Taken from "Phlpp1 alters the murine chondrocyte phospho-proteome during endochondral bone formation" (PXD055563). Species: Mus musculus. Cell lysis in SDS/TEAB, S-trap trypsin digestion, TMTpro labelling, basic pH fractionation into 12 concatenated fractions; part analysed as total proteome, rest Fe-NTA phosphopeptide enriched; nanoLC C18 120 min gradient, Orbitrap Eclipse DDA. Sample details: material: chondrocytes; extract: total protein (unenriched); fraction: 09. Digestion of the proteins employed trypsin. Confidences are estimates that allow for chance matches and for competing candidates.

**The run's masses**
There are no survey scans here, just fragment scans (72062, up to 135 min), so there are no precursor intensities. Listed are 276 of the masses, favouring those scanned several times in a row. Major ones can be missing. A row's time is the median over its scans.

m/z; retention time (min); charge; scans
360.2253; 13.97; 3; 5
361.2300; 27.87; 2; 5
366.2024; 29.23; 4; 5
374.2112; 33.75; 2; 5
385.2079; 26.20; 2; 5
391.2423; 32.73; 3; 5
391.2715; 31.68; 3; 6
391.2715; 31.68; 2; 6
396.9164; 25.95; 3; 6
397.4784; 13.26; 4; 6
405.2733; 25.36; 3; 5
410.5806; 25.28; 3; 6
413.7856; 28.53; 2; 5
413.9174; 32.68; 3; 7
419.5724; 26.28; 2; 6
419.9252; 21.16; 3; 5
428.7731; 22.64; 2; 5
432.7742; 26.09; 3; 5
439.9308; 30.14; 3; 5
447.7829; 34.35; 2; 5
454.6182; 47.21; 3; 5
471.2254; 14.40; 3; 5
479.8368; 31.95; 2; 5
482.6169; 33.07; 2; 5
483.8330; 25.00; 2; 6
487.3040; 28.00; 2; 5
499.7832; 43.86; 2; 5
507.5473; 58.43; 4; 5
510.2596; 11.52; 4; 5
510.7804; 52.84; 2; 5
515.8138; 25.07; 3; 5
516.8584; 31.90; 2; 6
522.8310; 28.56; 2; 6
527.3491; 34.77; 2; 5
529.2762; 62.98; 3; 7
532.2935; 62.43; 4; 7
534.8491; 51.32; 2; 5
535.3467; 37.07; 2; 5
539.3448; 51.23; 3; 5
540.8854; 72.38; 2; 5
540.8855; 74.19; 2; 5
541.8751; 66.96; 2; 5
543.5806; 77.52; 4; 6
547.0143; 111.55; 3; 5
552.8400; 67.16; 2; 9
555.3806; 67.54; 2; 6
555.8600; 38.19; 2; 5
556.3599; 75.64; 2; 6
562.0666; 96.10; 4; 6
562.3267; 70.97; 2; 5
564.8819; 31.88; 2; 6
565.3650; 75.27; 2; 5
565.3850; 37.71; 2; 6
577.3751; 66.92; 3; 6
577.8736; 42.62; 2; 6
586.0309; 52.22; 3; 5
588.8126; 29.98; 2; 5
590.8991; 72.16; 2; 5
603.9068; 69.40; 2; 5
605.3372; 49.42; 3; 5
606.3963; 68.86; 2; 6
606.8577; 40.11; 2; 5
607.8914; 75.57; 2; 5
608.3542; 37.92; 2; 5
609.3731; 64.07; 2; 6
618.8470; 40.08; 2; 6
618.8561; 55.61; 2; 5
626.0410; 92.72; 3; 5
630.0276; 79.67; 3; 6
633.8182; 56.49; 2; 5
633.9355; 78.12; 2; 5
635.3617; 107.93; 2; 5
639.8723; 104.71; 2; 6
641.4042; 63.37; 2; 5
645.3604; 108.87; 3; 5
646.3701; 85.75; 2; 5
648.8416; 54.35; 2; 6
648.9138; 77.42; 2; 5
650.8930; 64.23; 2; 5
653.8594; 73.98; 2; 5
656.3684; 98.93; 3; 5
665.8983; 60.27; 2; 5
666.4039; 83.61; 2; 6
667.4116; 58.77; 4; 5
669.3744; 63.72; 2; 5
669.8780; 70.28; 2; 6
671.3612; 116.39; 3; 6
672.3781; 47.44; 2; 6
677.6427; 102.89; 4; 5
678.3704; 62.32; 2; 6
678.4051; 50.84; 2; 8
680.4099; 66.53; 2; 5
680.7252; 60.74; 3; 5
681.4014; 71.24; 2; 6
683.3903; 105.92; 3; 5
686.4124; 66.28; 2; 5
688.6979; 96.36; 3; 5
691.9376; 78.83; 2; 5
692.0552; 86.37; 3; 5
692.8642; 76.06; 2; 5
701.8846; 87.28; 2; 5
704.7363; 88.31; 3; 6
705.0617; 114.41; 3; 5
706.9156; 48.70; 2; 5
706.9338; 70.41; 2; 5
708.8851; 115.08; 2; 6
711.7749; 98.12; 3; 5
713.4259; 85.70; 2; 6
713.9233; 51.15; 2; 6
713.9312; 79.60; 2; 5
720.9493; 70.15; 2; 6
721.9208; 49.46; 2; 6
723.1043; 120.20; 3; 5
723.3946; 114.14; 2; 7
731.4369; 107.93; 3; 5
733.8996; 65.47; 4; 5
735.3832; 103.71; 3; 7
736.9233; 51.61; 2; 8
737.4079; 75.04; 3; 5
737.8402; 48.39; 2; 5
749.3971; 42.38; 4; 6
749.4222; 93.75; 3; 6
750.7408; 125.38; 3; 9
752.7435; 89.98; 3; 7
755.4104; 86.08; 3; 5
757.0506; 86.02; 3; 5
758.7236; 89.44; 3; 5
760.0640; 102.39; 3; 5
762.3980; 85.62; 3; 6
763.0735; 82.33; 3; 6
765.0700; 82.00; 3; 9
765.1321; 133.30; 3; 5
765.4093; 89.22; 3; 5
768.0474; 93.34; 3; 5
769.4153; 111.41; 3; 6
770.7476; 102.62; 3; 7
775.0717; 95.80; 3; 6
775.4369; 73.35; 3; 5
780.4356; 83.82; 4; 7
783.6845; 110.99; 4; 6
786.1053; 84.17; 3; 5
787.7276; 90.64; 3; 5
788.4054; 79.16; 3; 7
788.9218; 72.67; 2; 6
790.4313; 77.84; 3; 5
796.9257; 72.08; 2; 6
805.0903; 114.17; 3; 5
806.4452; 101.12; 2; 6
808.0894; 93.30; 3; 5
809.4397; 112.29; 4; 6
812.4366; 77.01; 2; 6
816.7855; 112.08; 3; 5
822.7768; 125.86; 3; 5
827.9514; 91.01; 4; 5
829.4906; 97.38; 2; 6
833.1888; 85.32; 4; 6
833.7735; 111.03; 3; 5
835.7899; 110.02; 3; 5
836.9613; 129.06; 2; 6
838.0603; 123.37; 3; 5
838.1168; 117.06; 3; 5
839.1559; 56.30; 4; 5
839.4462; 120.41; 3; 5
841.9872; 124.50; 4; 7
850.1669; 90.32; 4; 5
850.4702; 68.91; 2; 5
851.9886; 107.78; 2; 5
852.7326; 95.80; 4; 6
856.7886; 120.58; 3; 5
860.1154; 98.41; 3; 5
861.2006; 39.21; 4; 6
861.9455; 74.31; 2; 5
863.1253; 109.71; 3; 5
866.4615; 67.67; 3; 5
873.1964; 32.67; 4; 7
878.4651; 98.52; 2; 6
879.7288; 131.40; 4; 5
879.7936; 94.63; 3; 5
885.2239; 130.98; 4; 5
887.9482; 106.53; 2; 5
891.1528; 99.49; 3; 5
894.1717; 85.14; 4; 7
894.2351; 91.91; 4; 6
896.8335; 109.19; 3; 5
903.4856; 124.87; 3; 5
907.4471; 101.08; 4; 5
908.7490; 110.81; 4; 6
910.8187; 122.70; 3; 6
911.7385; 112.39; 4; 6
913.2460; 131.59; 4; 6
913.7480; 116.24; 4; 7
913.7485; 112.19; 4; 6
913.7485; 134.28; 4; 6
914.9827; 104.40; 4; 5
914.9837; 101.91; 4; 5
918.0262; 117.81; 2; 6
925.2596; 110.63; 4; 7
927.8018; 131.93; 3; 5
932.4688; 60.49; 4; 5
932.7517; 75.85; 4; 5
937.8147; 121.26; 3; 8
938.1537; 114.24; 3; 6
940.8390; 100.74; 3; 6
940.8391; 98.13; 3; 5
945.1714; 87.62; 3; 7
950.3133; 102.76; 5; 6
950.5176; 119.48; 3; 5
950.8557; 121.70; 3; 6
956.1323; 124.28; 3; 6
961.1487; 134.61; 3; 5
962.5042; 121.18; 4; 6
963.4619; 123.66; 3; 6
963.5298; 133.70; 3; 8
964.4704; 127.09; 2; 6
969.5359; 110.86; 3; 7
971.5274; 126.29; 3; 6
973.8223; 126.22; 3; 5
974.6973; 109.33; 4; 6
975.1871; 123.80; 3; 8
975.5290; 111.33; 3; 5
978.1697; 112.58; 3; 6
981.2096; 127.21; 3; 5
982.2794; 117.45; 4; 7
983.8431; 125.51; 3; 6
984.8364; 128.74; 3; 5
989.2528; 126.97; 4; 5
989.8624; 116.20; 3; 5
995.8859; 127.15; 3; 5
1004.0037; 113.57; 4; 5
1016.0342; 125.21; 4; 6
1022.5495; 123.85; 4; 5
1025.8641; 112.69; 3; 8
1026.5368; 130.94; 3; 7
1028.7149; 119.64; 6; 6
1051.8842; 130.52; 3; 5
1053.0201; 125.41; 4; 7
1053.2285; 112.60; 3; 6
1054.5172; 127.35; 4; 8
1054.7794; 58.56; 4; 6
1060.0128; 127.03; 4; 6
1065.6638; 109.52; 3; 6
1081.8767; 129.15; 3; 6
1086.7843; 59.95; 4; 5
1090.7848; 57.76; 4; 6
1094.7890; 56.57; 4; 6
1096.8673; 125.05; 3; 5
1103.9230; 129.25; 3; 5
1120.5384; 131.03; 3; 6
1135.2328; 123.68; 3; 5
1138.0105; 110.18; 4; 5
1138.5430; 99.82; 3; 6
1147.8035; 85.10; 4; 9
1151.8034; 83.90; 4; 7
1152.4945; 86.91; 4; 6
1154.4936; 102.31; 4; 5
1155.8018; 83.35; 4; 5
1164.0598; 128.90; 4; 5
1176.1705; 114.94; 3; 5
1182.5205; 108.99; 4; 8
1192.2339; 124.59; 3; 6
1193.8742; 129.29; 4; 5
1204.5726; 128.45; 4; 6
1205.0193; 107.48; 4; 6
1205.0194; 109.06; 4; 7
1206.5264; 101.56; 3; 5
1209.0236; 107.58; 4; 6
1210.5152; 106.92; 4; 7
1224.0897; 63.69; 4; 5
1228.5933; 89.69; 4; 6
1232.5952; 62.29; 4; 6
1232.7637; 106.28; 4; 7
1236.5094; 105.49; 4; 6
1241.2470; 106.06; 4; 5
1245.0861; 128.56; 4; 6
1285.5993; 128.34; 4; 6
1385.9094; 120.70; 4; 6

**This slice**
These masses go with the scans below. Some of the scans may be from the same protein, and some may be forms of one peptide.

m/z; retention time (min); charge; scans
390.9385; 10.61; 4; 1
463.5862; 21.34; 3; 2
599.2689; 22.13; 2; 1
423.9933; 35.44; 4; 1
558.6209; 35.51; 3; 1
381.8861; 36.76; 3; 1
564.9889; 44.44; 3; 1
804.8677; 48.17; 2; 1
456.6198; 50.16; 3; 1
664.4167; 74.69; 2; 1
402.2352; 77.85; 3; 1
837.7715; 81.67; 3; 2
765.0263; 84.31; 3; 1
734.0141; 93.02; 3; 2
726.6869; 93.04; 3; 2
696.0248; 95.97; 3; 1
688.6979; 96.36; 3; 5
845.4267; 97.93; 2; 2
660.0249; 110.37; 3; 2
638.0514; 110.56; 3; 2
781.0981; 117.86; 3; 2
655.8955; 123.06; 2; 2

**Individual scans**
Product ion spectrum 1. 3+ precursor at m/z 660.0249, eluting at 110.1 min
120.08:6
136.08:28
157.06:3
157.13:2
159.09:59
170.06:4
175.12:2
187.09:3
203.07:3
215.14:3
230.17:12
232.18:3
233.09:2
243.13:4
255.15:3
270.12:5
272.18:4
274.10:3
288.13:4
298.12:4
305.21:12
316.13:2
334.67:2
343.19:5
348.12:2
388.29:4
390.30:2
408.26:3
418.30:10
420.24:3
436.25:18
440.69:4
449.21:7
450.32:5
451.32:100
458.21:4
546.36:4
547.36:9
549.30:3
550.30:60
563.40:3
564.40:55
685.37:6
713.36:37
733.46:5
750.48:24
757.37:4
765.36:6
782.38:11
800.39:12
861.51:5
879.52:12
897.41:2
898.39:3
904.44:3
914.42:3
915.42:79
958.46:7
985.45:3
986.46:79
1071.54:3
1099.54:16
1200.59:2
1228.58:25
What each peak is: y1 = 451.32, y2 = 564.40, y3 = 750.48, y4 = 879.52, b1 = 436.25, b2 = 550.30, b3 = 713.36, b4 = 800.39, b5 = 915.42, b6 = 986.46, b7 = 1099.54, b8 = 1228.58, y3-NH3 = 733.46, y4-H2O = 861.51, b4-H2O = 782.38, b5-H2O = 897.41, b5-NH3 = 898.39, a1 = 408.26, a3 = 685.37, a6 = 958.46, a7 = 1071.54, a8 = 1200.59, internal SD = 203.07, internal IE-CO = 215.14, internal IE = 243.13, internal SDA = 274.10, internal EW-CO = 288.13, internal EW-H2O = 298.12, internal EW = 316.13, imm. Y = 136.08, imm. W = 159.09, cleaved tag = 305.21
Peptide candidates:
1) (+304.21)-MNYSDAIEWLK(+304.21)	99%
From: Asparagine--tRNA ligase, cytoplasmic (Nars1, Q8BP47)

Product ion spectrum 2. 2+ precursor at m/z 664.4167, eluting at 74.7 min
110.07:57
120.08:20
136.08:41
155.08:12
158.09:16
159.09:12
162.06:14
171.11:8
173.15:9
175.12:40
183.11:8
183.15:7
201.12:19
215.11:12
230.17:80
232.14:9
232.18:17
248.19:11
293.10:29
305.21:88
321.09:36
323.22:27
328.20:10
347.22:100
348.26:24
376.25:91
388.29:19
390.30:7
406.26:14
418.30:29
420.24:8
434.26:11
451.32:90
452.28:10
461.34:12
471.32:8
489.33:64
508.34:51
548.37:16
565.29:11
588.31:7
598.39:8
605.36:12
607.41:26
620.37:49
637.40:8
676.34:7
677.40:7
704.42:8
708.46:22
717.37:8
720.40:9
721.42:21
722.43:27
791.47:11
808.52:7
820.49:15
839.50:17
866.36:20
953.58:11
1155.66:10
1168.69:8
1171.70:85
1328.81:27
What each peak is: y1 = 451.32, y2 = 508.34, y3 = 607.41, y4 = 708.46, y5 = 839.50, b1 = 376.25, b2 = 489.33, b3 = 620.37, b4 = 721.42, b5 = 820.49, a1 = 348.26, a2 = 461.34, cleaved tag = 305.21
Peptide candidates:
1) (+304.21)-ALMTVGK(+304.21)	99%
From: Asparagine--tRNA ligase, cytoplasmic (Nars1, Q8BP47)

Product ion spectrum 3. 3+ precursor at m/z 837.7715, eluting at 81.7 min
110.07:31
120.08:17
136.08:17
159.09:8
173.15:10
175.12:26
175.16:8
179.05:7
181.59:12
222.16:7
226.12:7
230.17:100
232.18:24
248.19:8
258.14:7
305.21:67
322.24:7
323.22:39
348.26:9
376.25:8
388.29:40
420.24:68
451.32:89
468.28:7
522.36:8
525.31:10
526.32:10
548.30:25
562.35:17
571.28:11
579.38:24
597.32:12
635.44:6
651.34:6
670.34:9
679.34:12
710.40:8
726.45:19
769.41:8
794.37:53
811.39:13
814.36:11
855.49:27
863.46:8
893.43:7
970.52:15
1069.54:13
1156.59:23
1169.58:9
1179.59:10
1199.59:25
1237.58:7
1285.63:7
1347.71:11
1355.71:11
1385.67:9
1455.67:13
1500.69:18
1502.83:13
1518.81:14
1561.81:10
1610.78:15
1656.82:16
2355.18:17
What each peak is: y1 = 451.32, y2 = 579.38, y3 = 726.45, y4 = 855.49, y5 = 970.52, y6 = 1156.59, y7 = 1285.63, b1 = 420.24, b2 = 548.30, b3 = 679.34, b4 = 794.37, b6 = 1355.71, b8 = 1656.82, b9(2+) = 893.43, y2-NH3 = 562.35, a3 = 651.34, internal DK(+304.21)EW = 863.46, imm. F = 120.08, imm. W = 159.09, cleaved tag = 305.21
Peptide candidates:
1) (+304.21)-DQMDK(+304.21)EWDEFQK(+304.21)	99%
From: Zinc finger protein 830 (Znf830, Q8R1N0)

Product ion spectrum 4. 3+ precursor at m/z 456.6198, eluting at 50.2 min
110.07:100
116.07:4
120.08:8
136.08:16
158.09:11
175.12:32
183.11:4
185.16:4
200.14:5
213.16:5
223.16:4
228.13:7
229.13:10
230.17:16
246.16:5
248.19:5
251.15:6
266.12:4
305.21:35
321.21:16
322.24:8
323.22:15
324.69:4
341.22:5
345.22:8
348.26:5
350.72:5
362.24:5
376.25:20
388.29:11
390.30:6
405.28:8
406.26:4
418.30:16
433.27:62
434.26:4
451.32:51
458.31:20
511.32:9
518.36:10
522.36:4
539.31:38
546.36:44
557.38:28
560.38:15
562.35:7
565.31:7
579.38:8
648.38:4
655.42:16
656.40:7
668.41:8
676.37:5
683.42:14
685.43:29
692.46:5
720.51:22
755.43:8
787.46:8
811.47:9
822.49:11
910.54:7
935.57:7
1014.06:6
What each peak is: y1 = 175.12, y2 = 246.16, y3 = 345.22, y4 = 458.31, y5 = 557.38, y6 = 685.43, y7 = 822.49, y8 = 935.57, b1 = 433.27, b2 = 546.36, b3 = 683.42, b4 = 811.47, b5 = 910.54, y1-NH3 = 158.09, y2-NH3 = 229.13, y6-NH3 = 668.41, a1 = 405.28, a2 = 518.36, a3 = 655.42, internal VI-CO = 185.16, internal QV-CO = 200.14, internal VI = 213.16, internal LH-CO = 223.16, internal QV = 228.13, internal LH = 251.15, internal HQ = 266.12, internal QVI = 341.22, imm. H = 110.07, cleaved tag = 305.21
Peptide candidates:
1) (+304.21)-QLHQVIVAR	99%
From: Calpain-2 catalytic subunit (Capn2, O08529)

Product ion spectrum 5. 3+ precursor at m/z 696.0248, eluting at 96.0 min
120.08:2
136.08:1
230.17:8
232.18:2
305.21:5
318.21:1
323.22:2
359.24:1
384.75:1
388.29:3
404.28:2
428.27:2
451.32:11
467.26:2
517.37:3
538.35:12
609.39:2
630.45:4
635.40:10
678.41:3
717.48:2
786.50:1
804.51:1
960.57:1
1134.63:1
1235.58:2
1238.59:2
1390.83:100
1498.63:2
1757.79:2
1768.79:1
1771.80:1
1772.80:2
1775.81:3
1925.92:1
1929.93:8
What each peak is: y1 = 451.32, imm. Y = 136.08, cleaved tag = 305.21
Peptide candidates:
1) (+304.21)-SWDSEEILEGYK(+304.21) and a sodium ion in place of a proton (+21.982 Da), position not fixed by the fragments	40%
From: Asparagine--tRNA ligase, cytoplasmic (Nars1, Q8BP47), if the peptide is right

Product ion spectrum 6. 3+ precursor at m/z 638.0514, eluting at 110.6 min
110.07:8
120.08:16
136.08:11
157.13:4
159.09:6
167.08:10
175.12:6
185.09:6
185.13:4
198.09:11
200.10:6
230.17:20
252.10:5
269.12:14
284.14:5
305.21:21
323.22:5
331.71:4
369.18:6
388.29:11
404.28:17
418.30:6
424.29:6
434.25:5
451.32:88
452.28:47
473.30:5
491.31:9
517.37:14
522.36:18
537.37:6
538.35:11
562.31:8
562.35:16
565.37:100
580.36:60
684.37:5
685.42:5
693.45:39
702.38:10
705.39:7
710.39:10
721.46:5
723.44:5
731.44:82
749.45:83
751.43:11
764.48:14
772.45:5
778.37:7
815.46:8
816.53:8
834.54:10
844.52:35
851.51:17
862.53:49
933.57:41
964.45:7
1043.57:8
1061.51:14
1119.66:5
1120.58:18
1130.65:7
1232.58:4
What each peak is: y1 = 451.32, y2 = 580.36, y3 = 693.45, y4 = 764.48, y5 = 851.51, b1 = 452.28, b2 = 565.37, b4 = 749.45, b5 = 862.53, b6 = 933.57, y2-H2O = 562.35, b4-H2O = 731.44, b5-H2O = 844.52, b8-H2O = 1130.65, a1 = 424.29, a2 = 537.37, a4 = 721.46, a5 = 834.54, internal LA-CO = 157.13, internal PS-H2O = 167.08, internal PS = 185.09, internal LA = 185.13, internal AQ = 200.10, imm. F = 120.08, cleaved tag = 305.21
Peptide candidates:
1) (+304.21)-FLPSLAQSALEK(+304.21)	99%
From: von Willebrand factor A domain-containing protein 8 (Vwa8, Q8CC88)

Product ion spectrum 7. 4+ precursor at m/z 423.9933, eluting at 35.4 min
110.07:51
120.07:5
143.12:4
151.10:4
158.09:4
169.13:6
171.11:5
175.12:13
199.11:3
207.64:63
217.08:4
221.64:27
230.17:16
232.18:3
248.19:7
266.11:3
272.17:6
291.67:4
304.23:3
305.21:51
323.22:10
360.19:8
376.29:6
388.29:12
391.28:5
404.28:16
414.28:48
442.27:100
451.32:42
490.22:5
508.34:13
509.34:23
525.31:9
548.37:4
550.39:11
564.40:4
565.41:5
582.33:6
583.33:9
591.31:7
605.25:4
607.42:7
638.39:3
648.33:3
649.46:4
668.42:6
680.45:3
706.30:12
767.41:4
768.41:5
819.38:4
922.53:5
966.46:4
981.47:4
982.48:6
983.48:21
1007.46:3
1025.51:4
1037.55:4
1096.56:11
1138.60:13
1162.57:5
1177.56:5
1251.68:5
What each peak is: y1 = 451.32, y2 = 607.42, y5 = 922.53, y6 = 1037.55, y7 = 1138.60, y8 = 1251.68, b1 = 442.27, b1(2+) = 221.64, b3-H2O = 638.39, a1 = 414.28, imm. H = 110.07, cleaved tag = 305.21
Peptide candidates:
1) (+304.21)-HITDEADRK(+304.21)	99%
From: Tropomyosin alpha-4 chain (Tpm4, Q6IRU2)

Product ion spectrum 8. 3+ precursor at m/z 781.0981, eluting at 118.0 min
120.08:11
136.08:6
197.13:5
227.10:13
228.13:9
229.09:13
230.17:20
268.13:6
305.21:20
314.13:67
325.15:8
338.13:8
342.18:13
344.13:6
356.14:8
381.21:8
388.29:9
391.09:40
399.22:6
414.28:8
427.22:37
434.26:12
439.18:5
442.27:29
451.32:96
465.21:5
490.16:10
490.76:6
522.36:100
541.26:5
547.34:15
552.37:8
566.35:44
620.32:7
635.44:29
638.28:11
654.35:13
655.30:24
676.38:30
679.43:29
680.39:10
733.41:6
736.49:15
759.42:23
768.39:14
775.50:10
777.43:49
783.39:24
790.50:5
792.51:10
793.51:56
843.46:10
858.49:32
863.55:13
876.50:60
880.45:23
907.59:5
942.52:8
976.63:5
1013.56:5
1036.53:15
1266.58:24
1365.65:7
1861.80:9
What each peak is: y1 = 451.32, y2 = 566.35, y3 = 679.43, y4 = 792.51, y5 = 863.55, y6 = 976.63, b1 = 434.26, b2 = 547.34, b3 = 676.38, b4 = 777.43, b5 = 876.50, b6 = 1036.53, b8 = 1266.58, b9 = 1365.65, b4-H2O = 759.42, b5-H2O = 858.49, internal C(+57.02)N(+0.98)D = 391.09, internal DVLA = 399.22, internal VC(+57.02)N(+0.98)D = 490.16, cleaved tag = 305.21
Peptide candidates:
1) (+304.21)-ELETVC(+57.02)N(+0.98)DVLALLDK(+304.21)	95%
From: 14-3-3 protein eta (Ywhah, P68510)

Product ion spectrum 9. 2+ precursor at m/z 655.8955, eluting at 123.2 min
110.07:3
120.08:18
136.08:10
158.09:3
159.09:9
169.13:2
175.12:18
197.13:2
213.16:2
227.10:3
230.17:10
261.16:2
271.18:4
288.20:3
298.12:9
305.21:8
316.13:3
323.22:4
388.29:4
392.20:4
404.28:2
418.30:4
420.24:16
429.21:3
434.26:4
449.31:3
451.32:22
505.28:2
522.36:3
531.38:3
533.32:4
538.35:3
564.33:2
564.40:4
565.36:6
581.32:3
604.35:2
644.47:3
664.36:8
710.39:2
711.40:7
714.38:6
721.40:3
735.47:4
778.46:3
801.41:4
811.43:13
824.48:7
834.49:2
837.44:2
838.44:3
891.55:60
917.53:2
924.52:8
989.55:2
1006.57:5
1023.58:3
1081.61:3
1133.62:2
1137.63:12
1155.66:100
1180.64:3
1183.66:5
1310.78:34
What each peak is: y1 = 175.12, y2 = 288.20, y6 = 778.46, y7 = 891.55, b1 = 420.24, b2 = 533.32, b3 = 664.36, b4 = 811.43, b5 = 924.52, b6 = 1023.58, y1-NH3 = 158.09, y2-NH3 = 271.18, p = 1310.78, internal LMF = 392.20, internal LMFL = 505.28, imm. F = 120.08, cleaved tag = 305.21
Peptide candidates:
1) (+304.21)-N(+0.98)LMFLVLR	99%
From: Asparagine--tRNA ligase, cytoplasmic (Nars1, Q8BP47)

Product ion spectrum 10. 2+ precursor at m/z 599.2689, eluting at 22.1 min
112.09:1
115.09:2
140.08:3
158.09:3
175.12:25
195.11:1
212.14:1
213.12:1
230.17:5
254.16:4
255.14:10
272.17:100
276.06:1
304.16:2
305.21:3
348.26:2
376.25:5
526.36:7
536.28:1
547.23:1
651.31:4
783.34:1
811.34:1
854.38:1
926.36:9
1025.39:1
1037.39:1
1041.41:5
What each peak is: y1 = 175.12, y2 = 272.17, y4 = 547.23, b1 = 376.25, b2 = 536.28, b3 = 651.31, b4 = 811.34, b5 = 926.36, y1-NH3 = 158.09, y2-H2O = 254.16, y2-NH3 = 255.14, a1 = 348.26, a4 = 783.34, internal C(+57.02)D = 276.06, imm. R-NH3 = 112.09, cleaved tag = 305.21
Peptide candidates:
1) (+304.21)-AC(+57.02)DC(+57.02)DPR	99%
From: Laminin subunit beta-1 (Lamb1, P02469) (or a close relative)

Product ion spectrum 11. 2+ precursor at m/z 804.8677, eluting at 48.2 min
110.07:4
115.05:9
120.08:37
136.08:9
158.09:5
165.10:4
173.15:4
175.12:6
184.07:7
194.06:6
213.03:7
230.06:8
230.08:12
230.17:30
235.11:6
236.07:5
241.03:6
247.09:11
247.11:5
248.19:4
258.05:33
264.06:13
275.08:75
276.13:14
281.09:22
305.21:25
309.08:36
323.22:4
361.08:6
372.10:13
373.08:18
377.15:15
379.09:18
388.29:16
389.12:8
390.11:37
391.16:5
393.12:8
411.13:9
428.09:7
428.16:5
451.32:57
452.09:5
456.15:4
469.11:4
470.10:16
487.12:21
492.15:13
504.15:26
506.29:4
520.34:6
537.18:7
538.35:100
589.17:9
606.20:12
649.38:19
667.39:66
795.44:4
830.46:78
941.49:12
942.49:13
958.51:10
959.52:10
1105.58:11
What each peak is: y1 = 451.32, y2 = 538.35, y3 = 667.39, y4 = 830.46, y5 = 958.51, y6 = 1105.58, b2 = 275.08, b3 = 389.12, b4 = 504.15, y2-H2O = 520.34, y3-H2O = 649.38, y5-NH3 = 941.49, b2-NH3 = 258.05, b3-NH3 = 372.10, b4-NH3 = 487.12, a2 = 247.09, internal ND = 230.08, internal FQ = 276.13, internal NDF = 377.15, internal C(+57.02)ND = 390.11, internal DFQ = 391.16, internal C(+57.02)NDF = 537.18, imm. F = 120.08, imm. Y = 136.08, cleaved tag = 305.21, y5-NH3 M+1 = 942.49, y5 M+1 = 959.52
Peptide candidates:
1) NC(+57.02)NDFQYESK(+304.21)	99%
From: 14-3-3 protein eta (Ywhah, P68510)

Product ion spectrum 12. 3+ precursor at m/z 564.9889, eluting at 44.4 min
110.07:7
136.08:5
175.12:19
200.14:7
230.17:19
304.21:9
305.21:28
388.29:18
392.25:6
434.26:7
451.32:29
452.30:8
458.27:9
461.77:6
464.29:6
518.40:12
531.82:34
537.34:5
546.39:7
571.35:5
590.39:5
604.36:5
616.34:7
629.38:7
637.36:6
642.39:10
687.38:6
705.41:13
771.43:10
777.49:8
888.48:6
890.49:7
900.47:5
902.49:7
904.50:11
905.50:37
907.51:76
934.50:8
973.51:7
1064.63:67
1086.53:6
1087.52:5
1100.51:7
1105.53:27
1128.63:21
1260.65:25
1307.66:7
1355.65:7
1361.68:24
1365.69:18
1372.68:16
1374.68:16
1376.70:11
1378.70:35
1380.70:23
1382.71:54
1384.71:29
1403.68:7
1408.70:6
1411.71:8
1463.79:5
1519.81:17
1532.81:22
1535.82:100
What each peak is: y1 = 451.32, y2(2+) = 304.21, y5(2+) = 461.77, b4 = 771.43, b5 = 900.47, b7 = 1086.53, y2-NH3 = 590.39, y3-NH3 = 705.41, y5-NH3 = 905.50, b2-H2O = 537.34, imm. H = 110.07, cleaved tag = 305.21
Peptide candidates:
1) (+304.21)-HITDEADRK(+304.21)	90%
From: Tropomyosin alpha-4 chain (Tpm4, Q6IRU2)

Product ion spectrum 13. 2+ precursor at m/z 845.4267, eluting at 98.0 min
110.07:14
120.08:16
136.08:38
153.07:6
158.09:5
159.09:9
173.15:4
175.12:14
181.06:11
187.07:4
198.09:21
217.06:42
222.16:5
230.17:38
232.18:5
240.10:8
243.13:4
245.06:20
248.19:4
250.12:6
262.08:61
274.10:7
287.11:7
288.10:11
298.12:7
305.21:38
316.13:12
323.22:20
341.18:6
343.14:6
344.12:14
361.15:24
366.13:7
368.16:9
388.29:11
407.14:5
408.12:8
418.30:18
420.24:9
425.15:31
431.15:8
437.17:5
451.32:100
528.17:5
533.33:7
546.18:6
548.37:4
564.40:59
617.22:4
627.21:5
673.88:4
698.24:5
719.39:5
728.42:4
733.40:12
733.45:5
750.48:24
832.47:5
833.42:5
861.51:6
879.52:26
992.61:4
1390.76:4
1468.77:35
Against scan 1, this peptide measures about 288.21 Da lighter. The peaks in common include that scan's y1, y2, y3 and y4. Shifted by that mass: scan 1's b2 to 262.08, b3 to 425.15, b5 to 627.21, b6 to 698.24.
What each peak is: y1 = 451.32, y2 = 564.40, y3 = 750.48, y4 = 879.52, y5 = 992.61, b2 = 262.08, b3 = 425.15, b5 = 627.21, b6 = 698.24, y3-NH3 = 733.45, y4-H2O = 861.51, b2-CH4SO = 198.09, b2-NH3 = 245.06, b3-CH4SO = 361.15, b3-H2O = 407.14, b3-NH3 = 408.12, internal DA = 187.07, internal IE = 243.13, internal SDA = 274.10, internal EW-H2O = 298.12, internal EW = 316.13, internal YSD = 366.13, internal YSDA = 437.17, imm. Y = 136.08, imm. W = 159.09, cleaved tag = 305.21
Peptide candidates:
1) M(+15.99)NYSDAIEWLK(+304.21)	99%
From: Asparagine--tRNA ligase, cytoplasmic (Nars1, Q8BP47)

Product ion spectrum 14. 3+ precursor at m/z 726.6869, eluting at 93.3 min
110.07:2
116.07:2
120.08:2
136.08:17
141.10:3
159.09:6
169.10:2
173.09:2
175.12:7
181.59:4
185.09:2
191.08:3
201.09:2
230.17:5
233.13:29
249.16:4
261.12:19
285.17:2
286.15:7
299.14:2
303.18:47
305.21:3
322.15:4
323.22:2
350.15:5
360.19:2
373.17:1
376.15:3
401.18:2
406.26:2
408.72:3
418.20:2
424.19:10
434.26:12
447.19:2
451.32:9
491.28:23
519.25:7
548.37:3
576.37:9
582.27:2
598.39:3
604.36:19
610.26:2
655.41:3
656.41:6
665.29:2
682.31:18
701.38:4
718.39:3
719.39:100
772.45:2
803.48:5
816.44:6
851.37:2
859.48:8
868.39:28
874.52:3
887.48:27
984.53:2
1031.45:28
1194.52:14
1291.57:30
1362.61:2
What each peak is: y1 = 175.12, y2 = 303.18, y3 = 418.20, y4 = 519.25, y5 = 682.31, y6 = 868.39, y7 = 1031.45, y8 = 1194.52, y9 = 1291.57, y10 = 1362.61, y14(3+) = 582.27, b1 = 434.26, b2 = 491.28, b3 = 604.36, b4 = 719.39, b5 = 816.44, b6 = 887.48, b7 = 984.53, y2-H2O = 285.17, y2-NH3 = 286.15, y3-NH3 = 401.18, y5-NH3 = 665.29, y6-NH3 = 851.37, b4-H2O = 701.38, a1 = 406.26, a3 = 576.37, a6 = 859.48, internal PA-CO = 141.10, internal PA = 169.10, internal PY-CO = 233.13, internal PY = 261.12, internal YW-CO = 322.15, internal YW = 350.15, internal PYY = 424.19, internal PYYW = 610.26, imm. Y = 136.08, imm. W = 159.09, cleaved tag = 305.21
Peptide candidates:
1) (+304.21)-EGIDPAPYYWYTDQR	99%
From: Asparagine--tRNA ligase, cytoplasmic (Nars1, Q8BP47)

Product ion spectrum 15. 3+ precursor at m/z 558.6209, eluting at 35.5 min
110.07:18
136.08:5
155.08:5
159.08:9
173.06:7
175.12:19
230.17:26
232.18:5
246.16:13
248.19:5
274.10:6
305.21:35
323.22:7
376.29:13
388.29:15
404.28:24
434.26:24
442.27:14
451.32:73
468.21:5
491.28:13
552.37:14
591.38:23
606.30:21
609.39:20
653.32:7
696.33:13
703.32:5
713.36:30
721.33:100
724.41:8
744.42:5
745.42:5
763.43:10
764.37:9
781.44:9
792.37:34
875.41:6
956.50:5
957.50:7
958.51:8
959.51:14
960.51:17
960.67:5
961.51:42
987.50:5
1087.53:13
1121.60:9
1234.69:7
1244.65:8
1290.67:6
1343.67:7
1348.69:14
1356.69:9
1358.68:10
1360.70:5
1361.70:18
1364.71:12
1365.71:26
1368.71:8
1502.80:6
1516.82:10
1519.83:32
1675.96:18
What each peak is: y1 = 451.32, y2 = 552.37, y3 = 609.39, y4 = 724.41, y5 = 781.44, b1 = 434.26, b2 = 491.28, b3 = 606.30, b4 = 721.33, b5 = 792.37, y3-H2O = 591.38, y5-H2O = 763.43, b4-H2O = 703.32, b6-H2O = 875.41, a5 = 764.37, internal TGD = 274.10, cleaved tag = 305.21
Peptide candidates:
1) (+304.21)-EGN(+0.98)DATGDGTK(+304.21)	99%
From: Asparagine--tRNA ligase, cytoplasmic (Nars1, Q8BP47)

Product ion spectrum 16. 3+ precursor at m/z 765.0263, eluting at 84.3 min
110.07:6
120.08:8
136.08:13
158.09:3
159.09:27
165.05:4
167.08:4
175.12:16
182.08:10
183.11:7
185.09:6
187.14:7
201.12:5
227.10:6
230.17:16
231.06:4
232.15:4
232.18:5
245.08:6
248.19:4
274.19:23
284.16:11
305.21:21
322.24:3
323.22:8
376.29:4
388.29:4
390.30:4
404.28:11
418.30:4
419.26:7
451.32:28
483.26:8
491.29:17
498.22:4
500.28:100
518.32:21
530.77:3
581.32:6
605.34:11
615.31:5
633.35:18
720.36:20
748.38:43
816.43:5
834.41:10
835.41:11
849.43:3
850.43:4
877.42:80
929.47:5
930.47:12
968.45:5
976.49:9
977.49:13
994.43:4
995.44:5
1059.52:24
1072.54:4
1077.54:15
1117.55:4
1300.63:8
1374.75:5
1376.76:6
What each peak is: y1 = 175.12, y2 = 274.19, y4 = 500.28, y5 = 615.31, y8 = 929.47, b1 = 491.29, b2 = 605.34, b3 = 720.36, b4 = 834.41, b5 = 994.43, y1-NH3 = 158.09, y4-NH3 = 483.26, imm. W = 159.09, cleaved tag = 305.21
Peptide candidates:
1) (+304.21)-WNDNC(+57.02)PSWNTVDPEVR	99%
From: Calpain-2 catalytic subunit (Capn2, O08529)

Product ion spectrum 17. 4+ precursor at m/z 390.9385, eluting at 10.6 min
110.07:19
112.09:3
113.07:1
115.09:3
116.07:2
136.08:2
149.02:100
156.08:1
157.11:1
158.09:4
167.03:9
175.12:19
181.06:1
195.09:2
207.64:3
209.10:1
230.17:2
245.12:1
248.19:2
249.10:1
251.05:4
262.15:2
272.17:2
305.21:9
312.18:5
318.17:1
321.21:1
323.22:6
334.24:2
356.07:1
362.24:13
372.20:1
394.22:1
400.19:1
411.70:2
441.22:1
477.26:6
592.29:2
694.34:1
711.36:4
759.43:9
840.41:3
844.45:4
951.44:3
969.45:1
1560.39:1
What each peak is: y1 = 175.12, y2 = 312.18, y3 = 441.22, y5 = 711.36, y6 = 840.41, y7 = 969.45, b1 = 362.24, b2 = 477.26, b3 = 592.29, y1-H2O = 157.11, y1-NH3 = 158.09, y5-NH3 = 694.34, y6-H2O(2+) = 411.70, y7-H2O = 951.44, a1 = 334.24, internal ENR = 400.19, imm. H = 110.07, imm. R-NH3 = 112.09, cleaved tag = 305.21
Peptide candidates:
1) (+304.21)-GDDEENREHR	99%
From: BTB/POZ domain-containing adapter for CUL3-mediated RhoA degradation protein 1 (Kctd13, Q8BGV7)

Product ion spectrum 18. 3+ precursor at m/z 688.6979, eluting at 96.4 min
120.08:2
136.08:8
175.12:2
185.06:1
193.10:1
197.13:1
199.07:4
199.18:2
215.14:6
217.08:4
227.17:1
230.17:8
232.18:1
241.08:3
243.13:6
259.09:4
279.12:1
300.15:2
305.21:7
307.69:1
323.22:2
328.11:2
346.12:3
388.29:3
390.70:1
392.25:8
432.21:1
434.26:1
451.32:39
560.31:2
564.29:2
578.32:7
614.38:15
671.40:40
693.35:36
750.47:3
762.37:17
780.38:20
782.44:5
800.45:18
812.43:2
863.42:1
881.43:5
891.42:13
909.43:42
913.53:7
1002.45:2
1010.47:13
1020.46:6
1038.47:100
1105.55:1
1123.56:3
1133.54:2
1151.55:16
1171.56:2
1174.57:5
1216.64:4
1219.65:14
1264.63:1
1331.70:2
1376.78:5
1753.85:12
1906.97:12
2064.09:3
What each peak is: y1 = 451.32, y2 = 614.38, y2(2+) = 307.69, y3 = 671.40, y4 = 800.45, y5 = 913.53, b1 = 392.25, b2 = 578.32, b3 = 693.35, b4 = 780.38, b5 = 909.43, b6 = 1038.47, b7 = 1151.55, b8 = 1264.63, y4-H2O = 782.44, b2-H2O = 560.31, b4-H2O = 762.37, b5-H2O = 891.42, b6-H2O = 1020.46, b7-H2O = 1133.54, a5 = 881.43, a6 = 1010.47, a7 = 1123.56, internal SE-H2O = 199.07, internal IL-CO = 199.18, internal EI-CO = 215.14, internal SE = 217.08, internal IL = 227.17, internal EE-H2O = 241.08, internal EI = 243.13, internal EE = 259.09, internal LEG = 300.15, internal SEE-H2O = 328.11, internal SEE = 346.12, imm. Y = 136.08, cleaved tag = 305.21
Peptide candidates:
1) (+304.21)-SWDSEEILEGYK(+304.21)	99%
From: Asparagine--tRNA ligase, cytoplasmic (Nars1, Q8BP47)

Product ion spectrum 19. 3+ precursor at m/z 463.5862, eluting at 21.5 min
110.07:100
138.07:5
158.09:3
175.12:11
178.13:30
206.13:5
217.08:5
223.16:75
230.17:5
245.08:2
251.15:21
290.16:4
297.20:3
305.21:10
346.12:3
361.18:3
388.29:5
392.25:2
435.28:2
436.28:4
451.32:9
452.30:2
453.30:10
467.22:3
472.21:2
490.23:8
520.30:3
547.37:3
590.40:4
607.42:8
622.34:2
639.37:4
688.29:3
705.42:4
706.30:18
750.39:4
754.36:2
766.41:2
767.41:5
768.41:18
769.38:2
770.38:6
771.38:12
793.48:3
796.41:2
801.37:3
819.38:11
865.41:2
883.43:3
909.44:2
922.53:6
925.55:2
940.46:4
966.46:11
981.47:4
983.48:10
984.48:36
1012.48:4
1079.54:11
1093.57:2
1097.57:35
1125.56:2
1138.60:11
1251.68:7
Compared with scan 7, the neutral mass is about 304.21 Da lighter. Recurring here: that scan's y1, y2, y5, y7 and y8.
What each peak is: y1 = 451.32, y2 = 607.42, y4 = 793.48, y5 = 922.53, y7 = 1138.60, y8 = 1251.68, b2 = 251.15, b4 = 467.22, y2-NH3 = 590.40, y3-NH3 = 705.42, a2 = 223.16, internal TD = 217.08, internal DE = 245.08, internal TDE = 346.12, internal EADR = 472.21, imm. H = 110.07, cleaved tag = 305.21
Peptide candidates:
1) HITDEADRK(+304.21)	99%
From: Tropomyosin alpha-4 chain (Tpm4, Q6IRU2)

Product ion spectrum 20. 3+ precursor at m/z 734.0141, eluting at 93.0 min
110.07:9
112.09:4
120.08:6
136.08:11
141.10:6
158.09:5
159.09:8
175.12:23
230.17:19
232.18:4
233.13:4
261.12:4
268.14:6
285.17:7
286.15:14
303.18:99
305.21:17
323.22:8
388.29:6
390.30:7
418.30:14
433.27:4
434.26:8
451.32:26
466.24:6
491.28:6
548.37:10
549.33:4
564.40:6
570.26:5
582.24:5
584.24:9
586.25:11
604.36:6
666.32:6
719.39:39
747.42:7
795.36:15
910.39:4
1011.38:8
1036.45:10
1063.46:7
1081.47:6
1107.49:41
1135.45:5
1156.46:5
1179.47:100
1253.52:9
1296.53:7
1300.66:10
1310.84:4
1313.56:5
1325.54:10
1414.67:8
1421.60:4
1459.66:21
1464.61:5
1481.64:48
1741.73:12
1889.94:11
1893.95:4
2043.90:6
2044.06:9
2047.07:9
Relative to scan 14, the neutral mass is about 21.98 Da heavier. Shared peaks include that scan's b1, b2, b3, b4, y1 and y2. Moved by the same mass: that scan's y9 to 1313.56.
What each peak is: y1 = 175.12, y2 = 303.18, y9 = 1313.56, y11 = 1481.64, b1 = 434.26, b2 = 491.28, b3 = 604.36, b4 = 719.39, y1-NH3 = 158.09, y2-H2O = 285.17, y2-NH3 = 286.15, y9-NH3 = 1296.53, y11-NH3 = 1464.61, imm. R-NH3 = 112.09, imm. Y = 136.08, imm. W = 159.09, cleaved tag = 305.21
Peptide candidates:
1) (+304.21)-EGIDPAPYYWYTDQR + a sodium ion in place of a proton (+21.982 Da) (site open)	90%
From: Asparagine--tRNA ligase, cytoplasmic (Nars1, Q8BP47)

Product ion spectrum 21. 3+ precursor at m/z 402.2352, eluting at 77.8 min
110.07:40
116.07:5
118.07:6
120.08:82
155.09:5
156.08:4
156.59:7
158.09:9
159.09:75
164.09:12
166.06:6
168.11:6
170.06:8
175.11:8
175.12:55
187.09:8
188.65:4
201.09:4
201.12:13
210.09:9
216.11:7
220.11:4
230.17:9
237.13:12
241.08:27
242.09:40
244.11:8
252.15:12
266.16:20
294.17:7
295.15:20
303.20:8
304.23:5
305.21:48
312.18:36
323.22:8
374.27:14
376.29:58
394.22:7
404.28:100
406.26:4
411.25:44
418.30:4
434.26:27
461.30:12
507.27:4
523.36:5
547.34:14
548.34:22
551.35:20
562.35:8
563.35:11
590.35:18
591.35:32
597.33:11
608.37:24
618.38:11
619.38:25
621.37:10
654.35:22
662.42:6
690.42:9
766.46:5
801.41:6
What each peak is: y1 = 175.12, y2 = 312.18, y2(2+) = 156.59, y3 = 411.25, y4 = 597.33, y5 = 654.35, y6 = 801.41, b1 = 404.28, b2 = 551.35, b3 = 608.37, y1-NH3 = 158.09, y2-H2O = 294.17, y2-NH3 = 295.15, y3-NH3 = 394.22, a1 = 376.29, a2 = 523.36, internal GW-CO = 216.11, internal VH = 237.13, internal GW = 244.11, imm. H = 110.07, imm. F = 120.08, imm. W = 159.09, cleaved tag = 305.21
Peptide candidates:
1) (+304.21)-VFGWVHR	99%
From: Asparagine--tRNA ligase, cytoplasmic (Nars1, Q8BP47)

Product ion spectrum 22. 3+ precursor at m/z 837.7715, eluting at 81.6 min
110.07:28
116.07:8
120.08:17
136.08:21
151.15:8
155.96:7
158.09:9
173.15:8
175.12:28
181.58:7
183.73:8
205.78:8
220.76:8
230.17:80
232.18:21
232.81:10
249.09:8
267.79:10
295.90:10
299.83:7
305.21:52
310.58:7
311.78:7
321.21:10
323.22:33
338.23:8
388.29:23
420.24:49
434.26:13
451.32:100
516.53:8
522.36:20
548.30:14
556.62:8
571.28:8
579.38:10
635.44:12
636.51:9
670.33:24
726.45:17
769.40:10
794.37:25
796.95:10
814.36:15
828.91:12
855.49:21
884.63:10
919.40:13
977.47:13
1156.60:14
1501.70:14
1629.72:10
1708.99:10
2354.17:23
The same precursor as scan 3 and at about the same time. Shared peaks include scan 3's b1, b2, b4, y1, y2, y3, y4 and y6.
What each peak is: y1 = 451.32, y2 = 579.38, y3 = 726.45, y4 = 855.49, y6 = 1156.60, b1 = 420.24, b2 = 548.30, b4 = 794.37, b8(2+) = 828.91, imm. F = 120.08, cleaved tag = 305.21
Peptide candidates:
1) (+304.21)-DQMDK(+304.21)EWDEFQK(+304.21)	99%
From: Zinc finger protein 830 (Znf830, Q8R1N0)

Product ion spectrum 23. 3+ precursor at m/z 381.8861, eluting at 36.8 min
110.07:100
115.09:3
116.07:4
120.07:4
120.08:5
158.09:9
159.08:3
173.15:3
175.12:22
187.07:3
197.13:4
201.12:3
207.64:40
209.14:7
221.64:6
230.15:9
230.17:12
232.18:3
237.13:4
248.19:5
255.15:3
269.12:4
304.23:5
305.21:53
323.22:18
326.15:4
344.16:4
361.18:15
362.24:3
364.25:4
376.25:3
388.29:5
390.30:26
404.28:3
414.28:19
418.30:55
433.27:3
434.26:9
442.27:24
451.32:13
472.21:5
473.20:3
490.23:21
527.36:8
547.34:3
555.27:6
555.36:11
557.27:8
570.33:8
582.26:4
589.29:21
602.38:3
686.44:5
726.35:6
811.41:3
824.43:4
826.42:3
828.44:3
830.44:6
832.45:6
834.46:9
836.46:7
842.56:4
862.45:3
What each peak is: y1 = 175.12, y3 = 361.18, y4 = 490.23, y5 = 589.29, y6 = 726.35, b1 = 418.30, b2 = 555.36, y1-NH3 = 158.09, y3-NH3 = 344.16, y4-H2O = 472.21, y4-NH3 = 473.20, a1 = 390.30, a2 = 527.36, internal EG-CO = 159.08, internal EG = 187.07, internal HV-CO = 209.14, internal HV = 237.13, imm. H = 110.07, cleaved tag = 305.21
Peptide candidates:
1) (+304.21)-LHVEGER	98%
From: Laminin subunit beta-1 (Lamb1, P02469)

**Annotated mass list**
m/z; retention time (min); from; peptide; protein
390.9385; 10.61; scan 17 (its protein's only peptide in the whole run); (+304.21)-GDDEENREHR; Kctd13 (rests on one peptide)
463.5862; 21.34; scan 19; HITDEADRK(+304.21); Tpm4
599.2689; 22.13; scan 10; (+304.21)-AC(+57.02)DC(+57.02)DPR; Lamb1 (or a close relative)
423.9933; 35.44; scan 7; (+304.21)-HITDEADRK(+304.21); Tpm4
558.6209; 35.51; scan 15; (+304.21)-EGN(+0.98)DATGDGTK(+304.21); Nars1
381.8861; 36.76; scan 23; (+304.21)-LHVEGER; Lamb1
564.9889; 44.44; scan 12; (+304.21)-HITDEADRK(+304.21); Tpm4
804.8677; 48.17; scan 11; NC(+57.02)NDFQYESK(+304.21); Ywhah
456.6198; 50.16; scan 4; (+304.21)-QLHQVIVAR; Capn2
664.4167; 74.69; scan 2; (+304.21)-ALMTVGK(+304.21); Nars1
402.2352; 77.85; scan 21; (+304.21)-VFGWVHR; Nars1
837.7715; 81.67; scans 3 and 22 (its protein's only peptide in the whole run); (+304.21)-DQMDK(+304.21)EWDEFQK(+304.21); Znf830 (rests on one peptide)
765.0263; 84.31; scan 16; (+304.21)-WNDNC(+57.02)PSWNTVDPEVR; Capn2
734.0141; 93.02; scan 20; (+304.21)-EGIDPAPYYWYTDQR with a sodium ion in place of a proton (+21.982 Da) (unlocalised); Nars1
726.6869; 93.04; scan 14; (+304.21)-EGIDPAPYYWYTDQR; Nars1
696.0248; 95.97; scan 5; (+304.21)-SWDSEEILEGYK(+304.21), carrying a sodium ion in place of a proton (+21.982 Da) at an undetermined site (only a guess); Nars1, if the peptide is right
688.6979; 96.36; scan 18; (+304.21)-SWDSEEILEGYK(+304.21); Nars1
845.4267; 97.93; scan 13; M(+15.99)NYSDAIEWLK(+304.21); Nars1
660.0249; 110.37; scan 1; (+304.21)-MNYSDAIEWLK(+304.21); Nars1
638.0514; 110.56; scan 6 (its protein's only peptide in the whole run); (+304.21)-FLPSLAQSALEK(+304.21); Vwa8 (rests on one peptide)
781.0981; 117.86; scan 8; (+304.21)-ELETVC(+57.02)N(+0.98)DVLALLDK(+304.21); Ywhah
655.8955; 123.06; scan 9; (+304.21)-N(+0.98)LMFLVLR; Nars1

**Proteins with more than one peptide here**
- Scans 1, 2, 9, 13, 14, 15, 18, 20 and 21: 7 peptides of Asparagine--tRNA ligase, cytoplasmic (Nars1, Q8BP47). These scans cover residues 23-33, 43-49, 141-147, 154-161, 402-412, 490-501 and 503-517 of its 559 residues. Scan 5 may belong here too.
- Scans 4 and 16: 2 peptides of Calpain-2 catalytic subunit (Capn2, O08529). These scans cover residues 297-312 and 641-649 of its 700 residues.
- Scans 8 and 11: 2 peptides of 14-3-3 protein eta (Ywhah, P68510). These scans cover residues 92-106 and 111-120 of its 246 residues.
- Scans 10 and 23: 2 peptides of Laminin subunit beta-1 (Lamb1, P02469). These scans cover residues 430-436 and 1131-1137 of its 1786 residues. 1 of the peptides could also come from a close relative.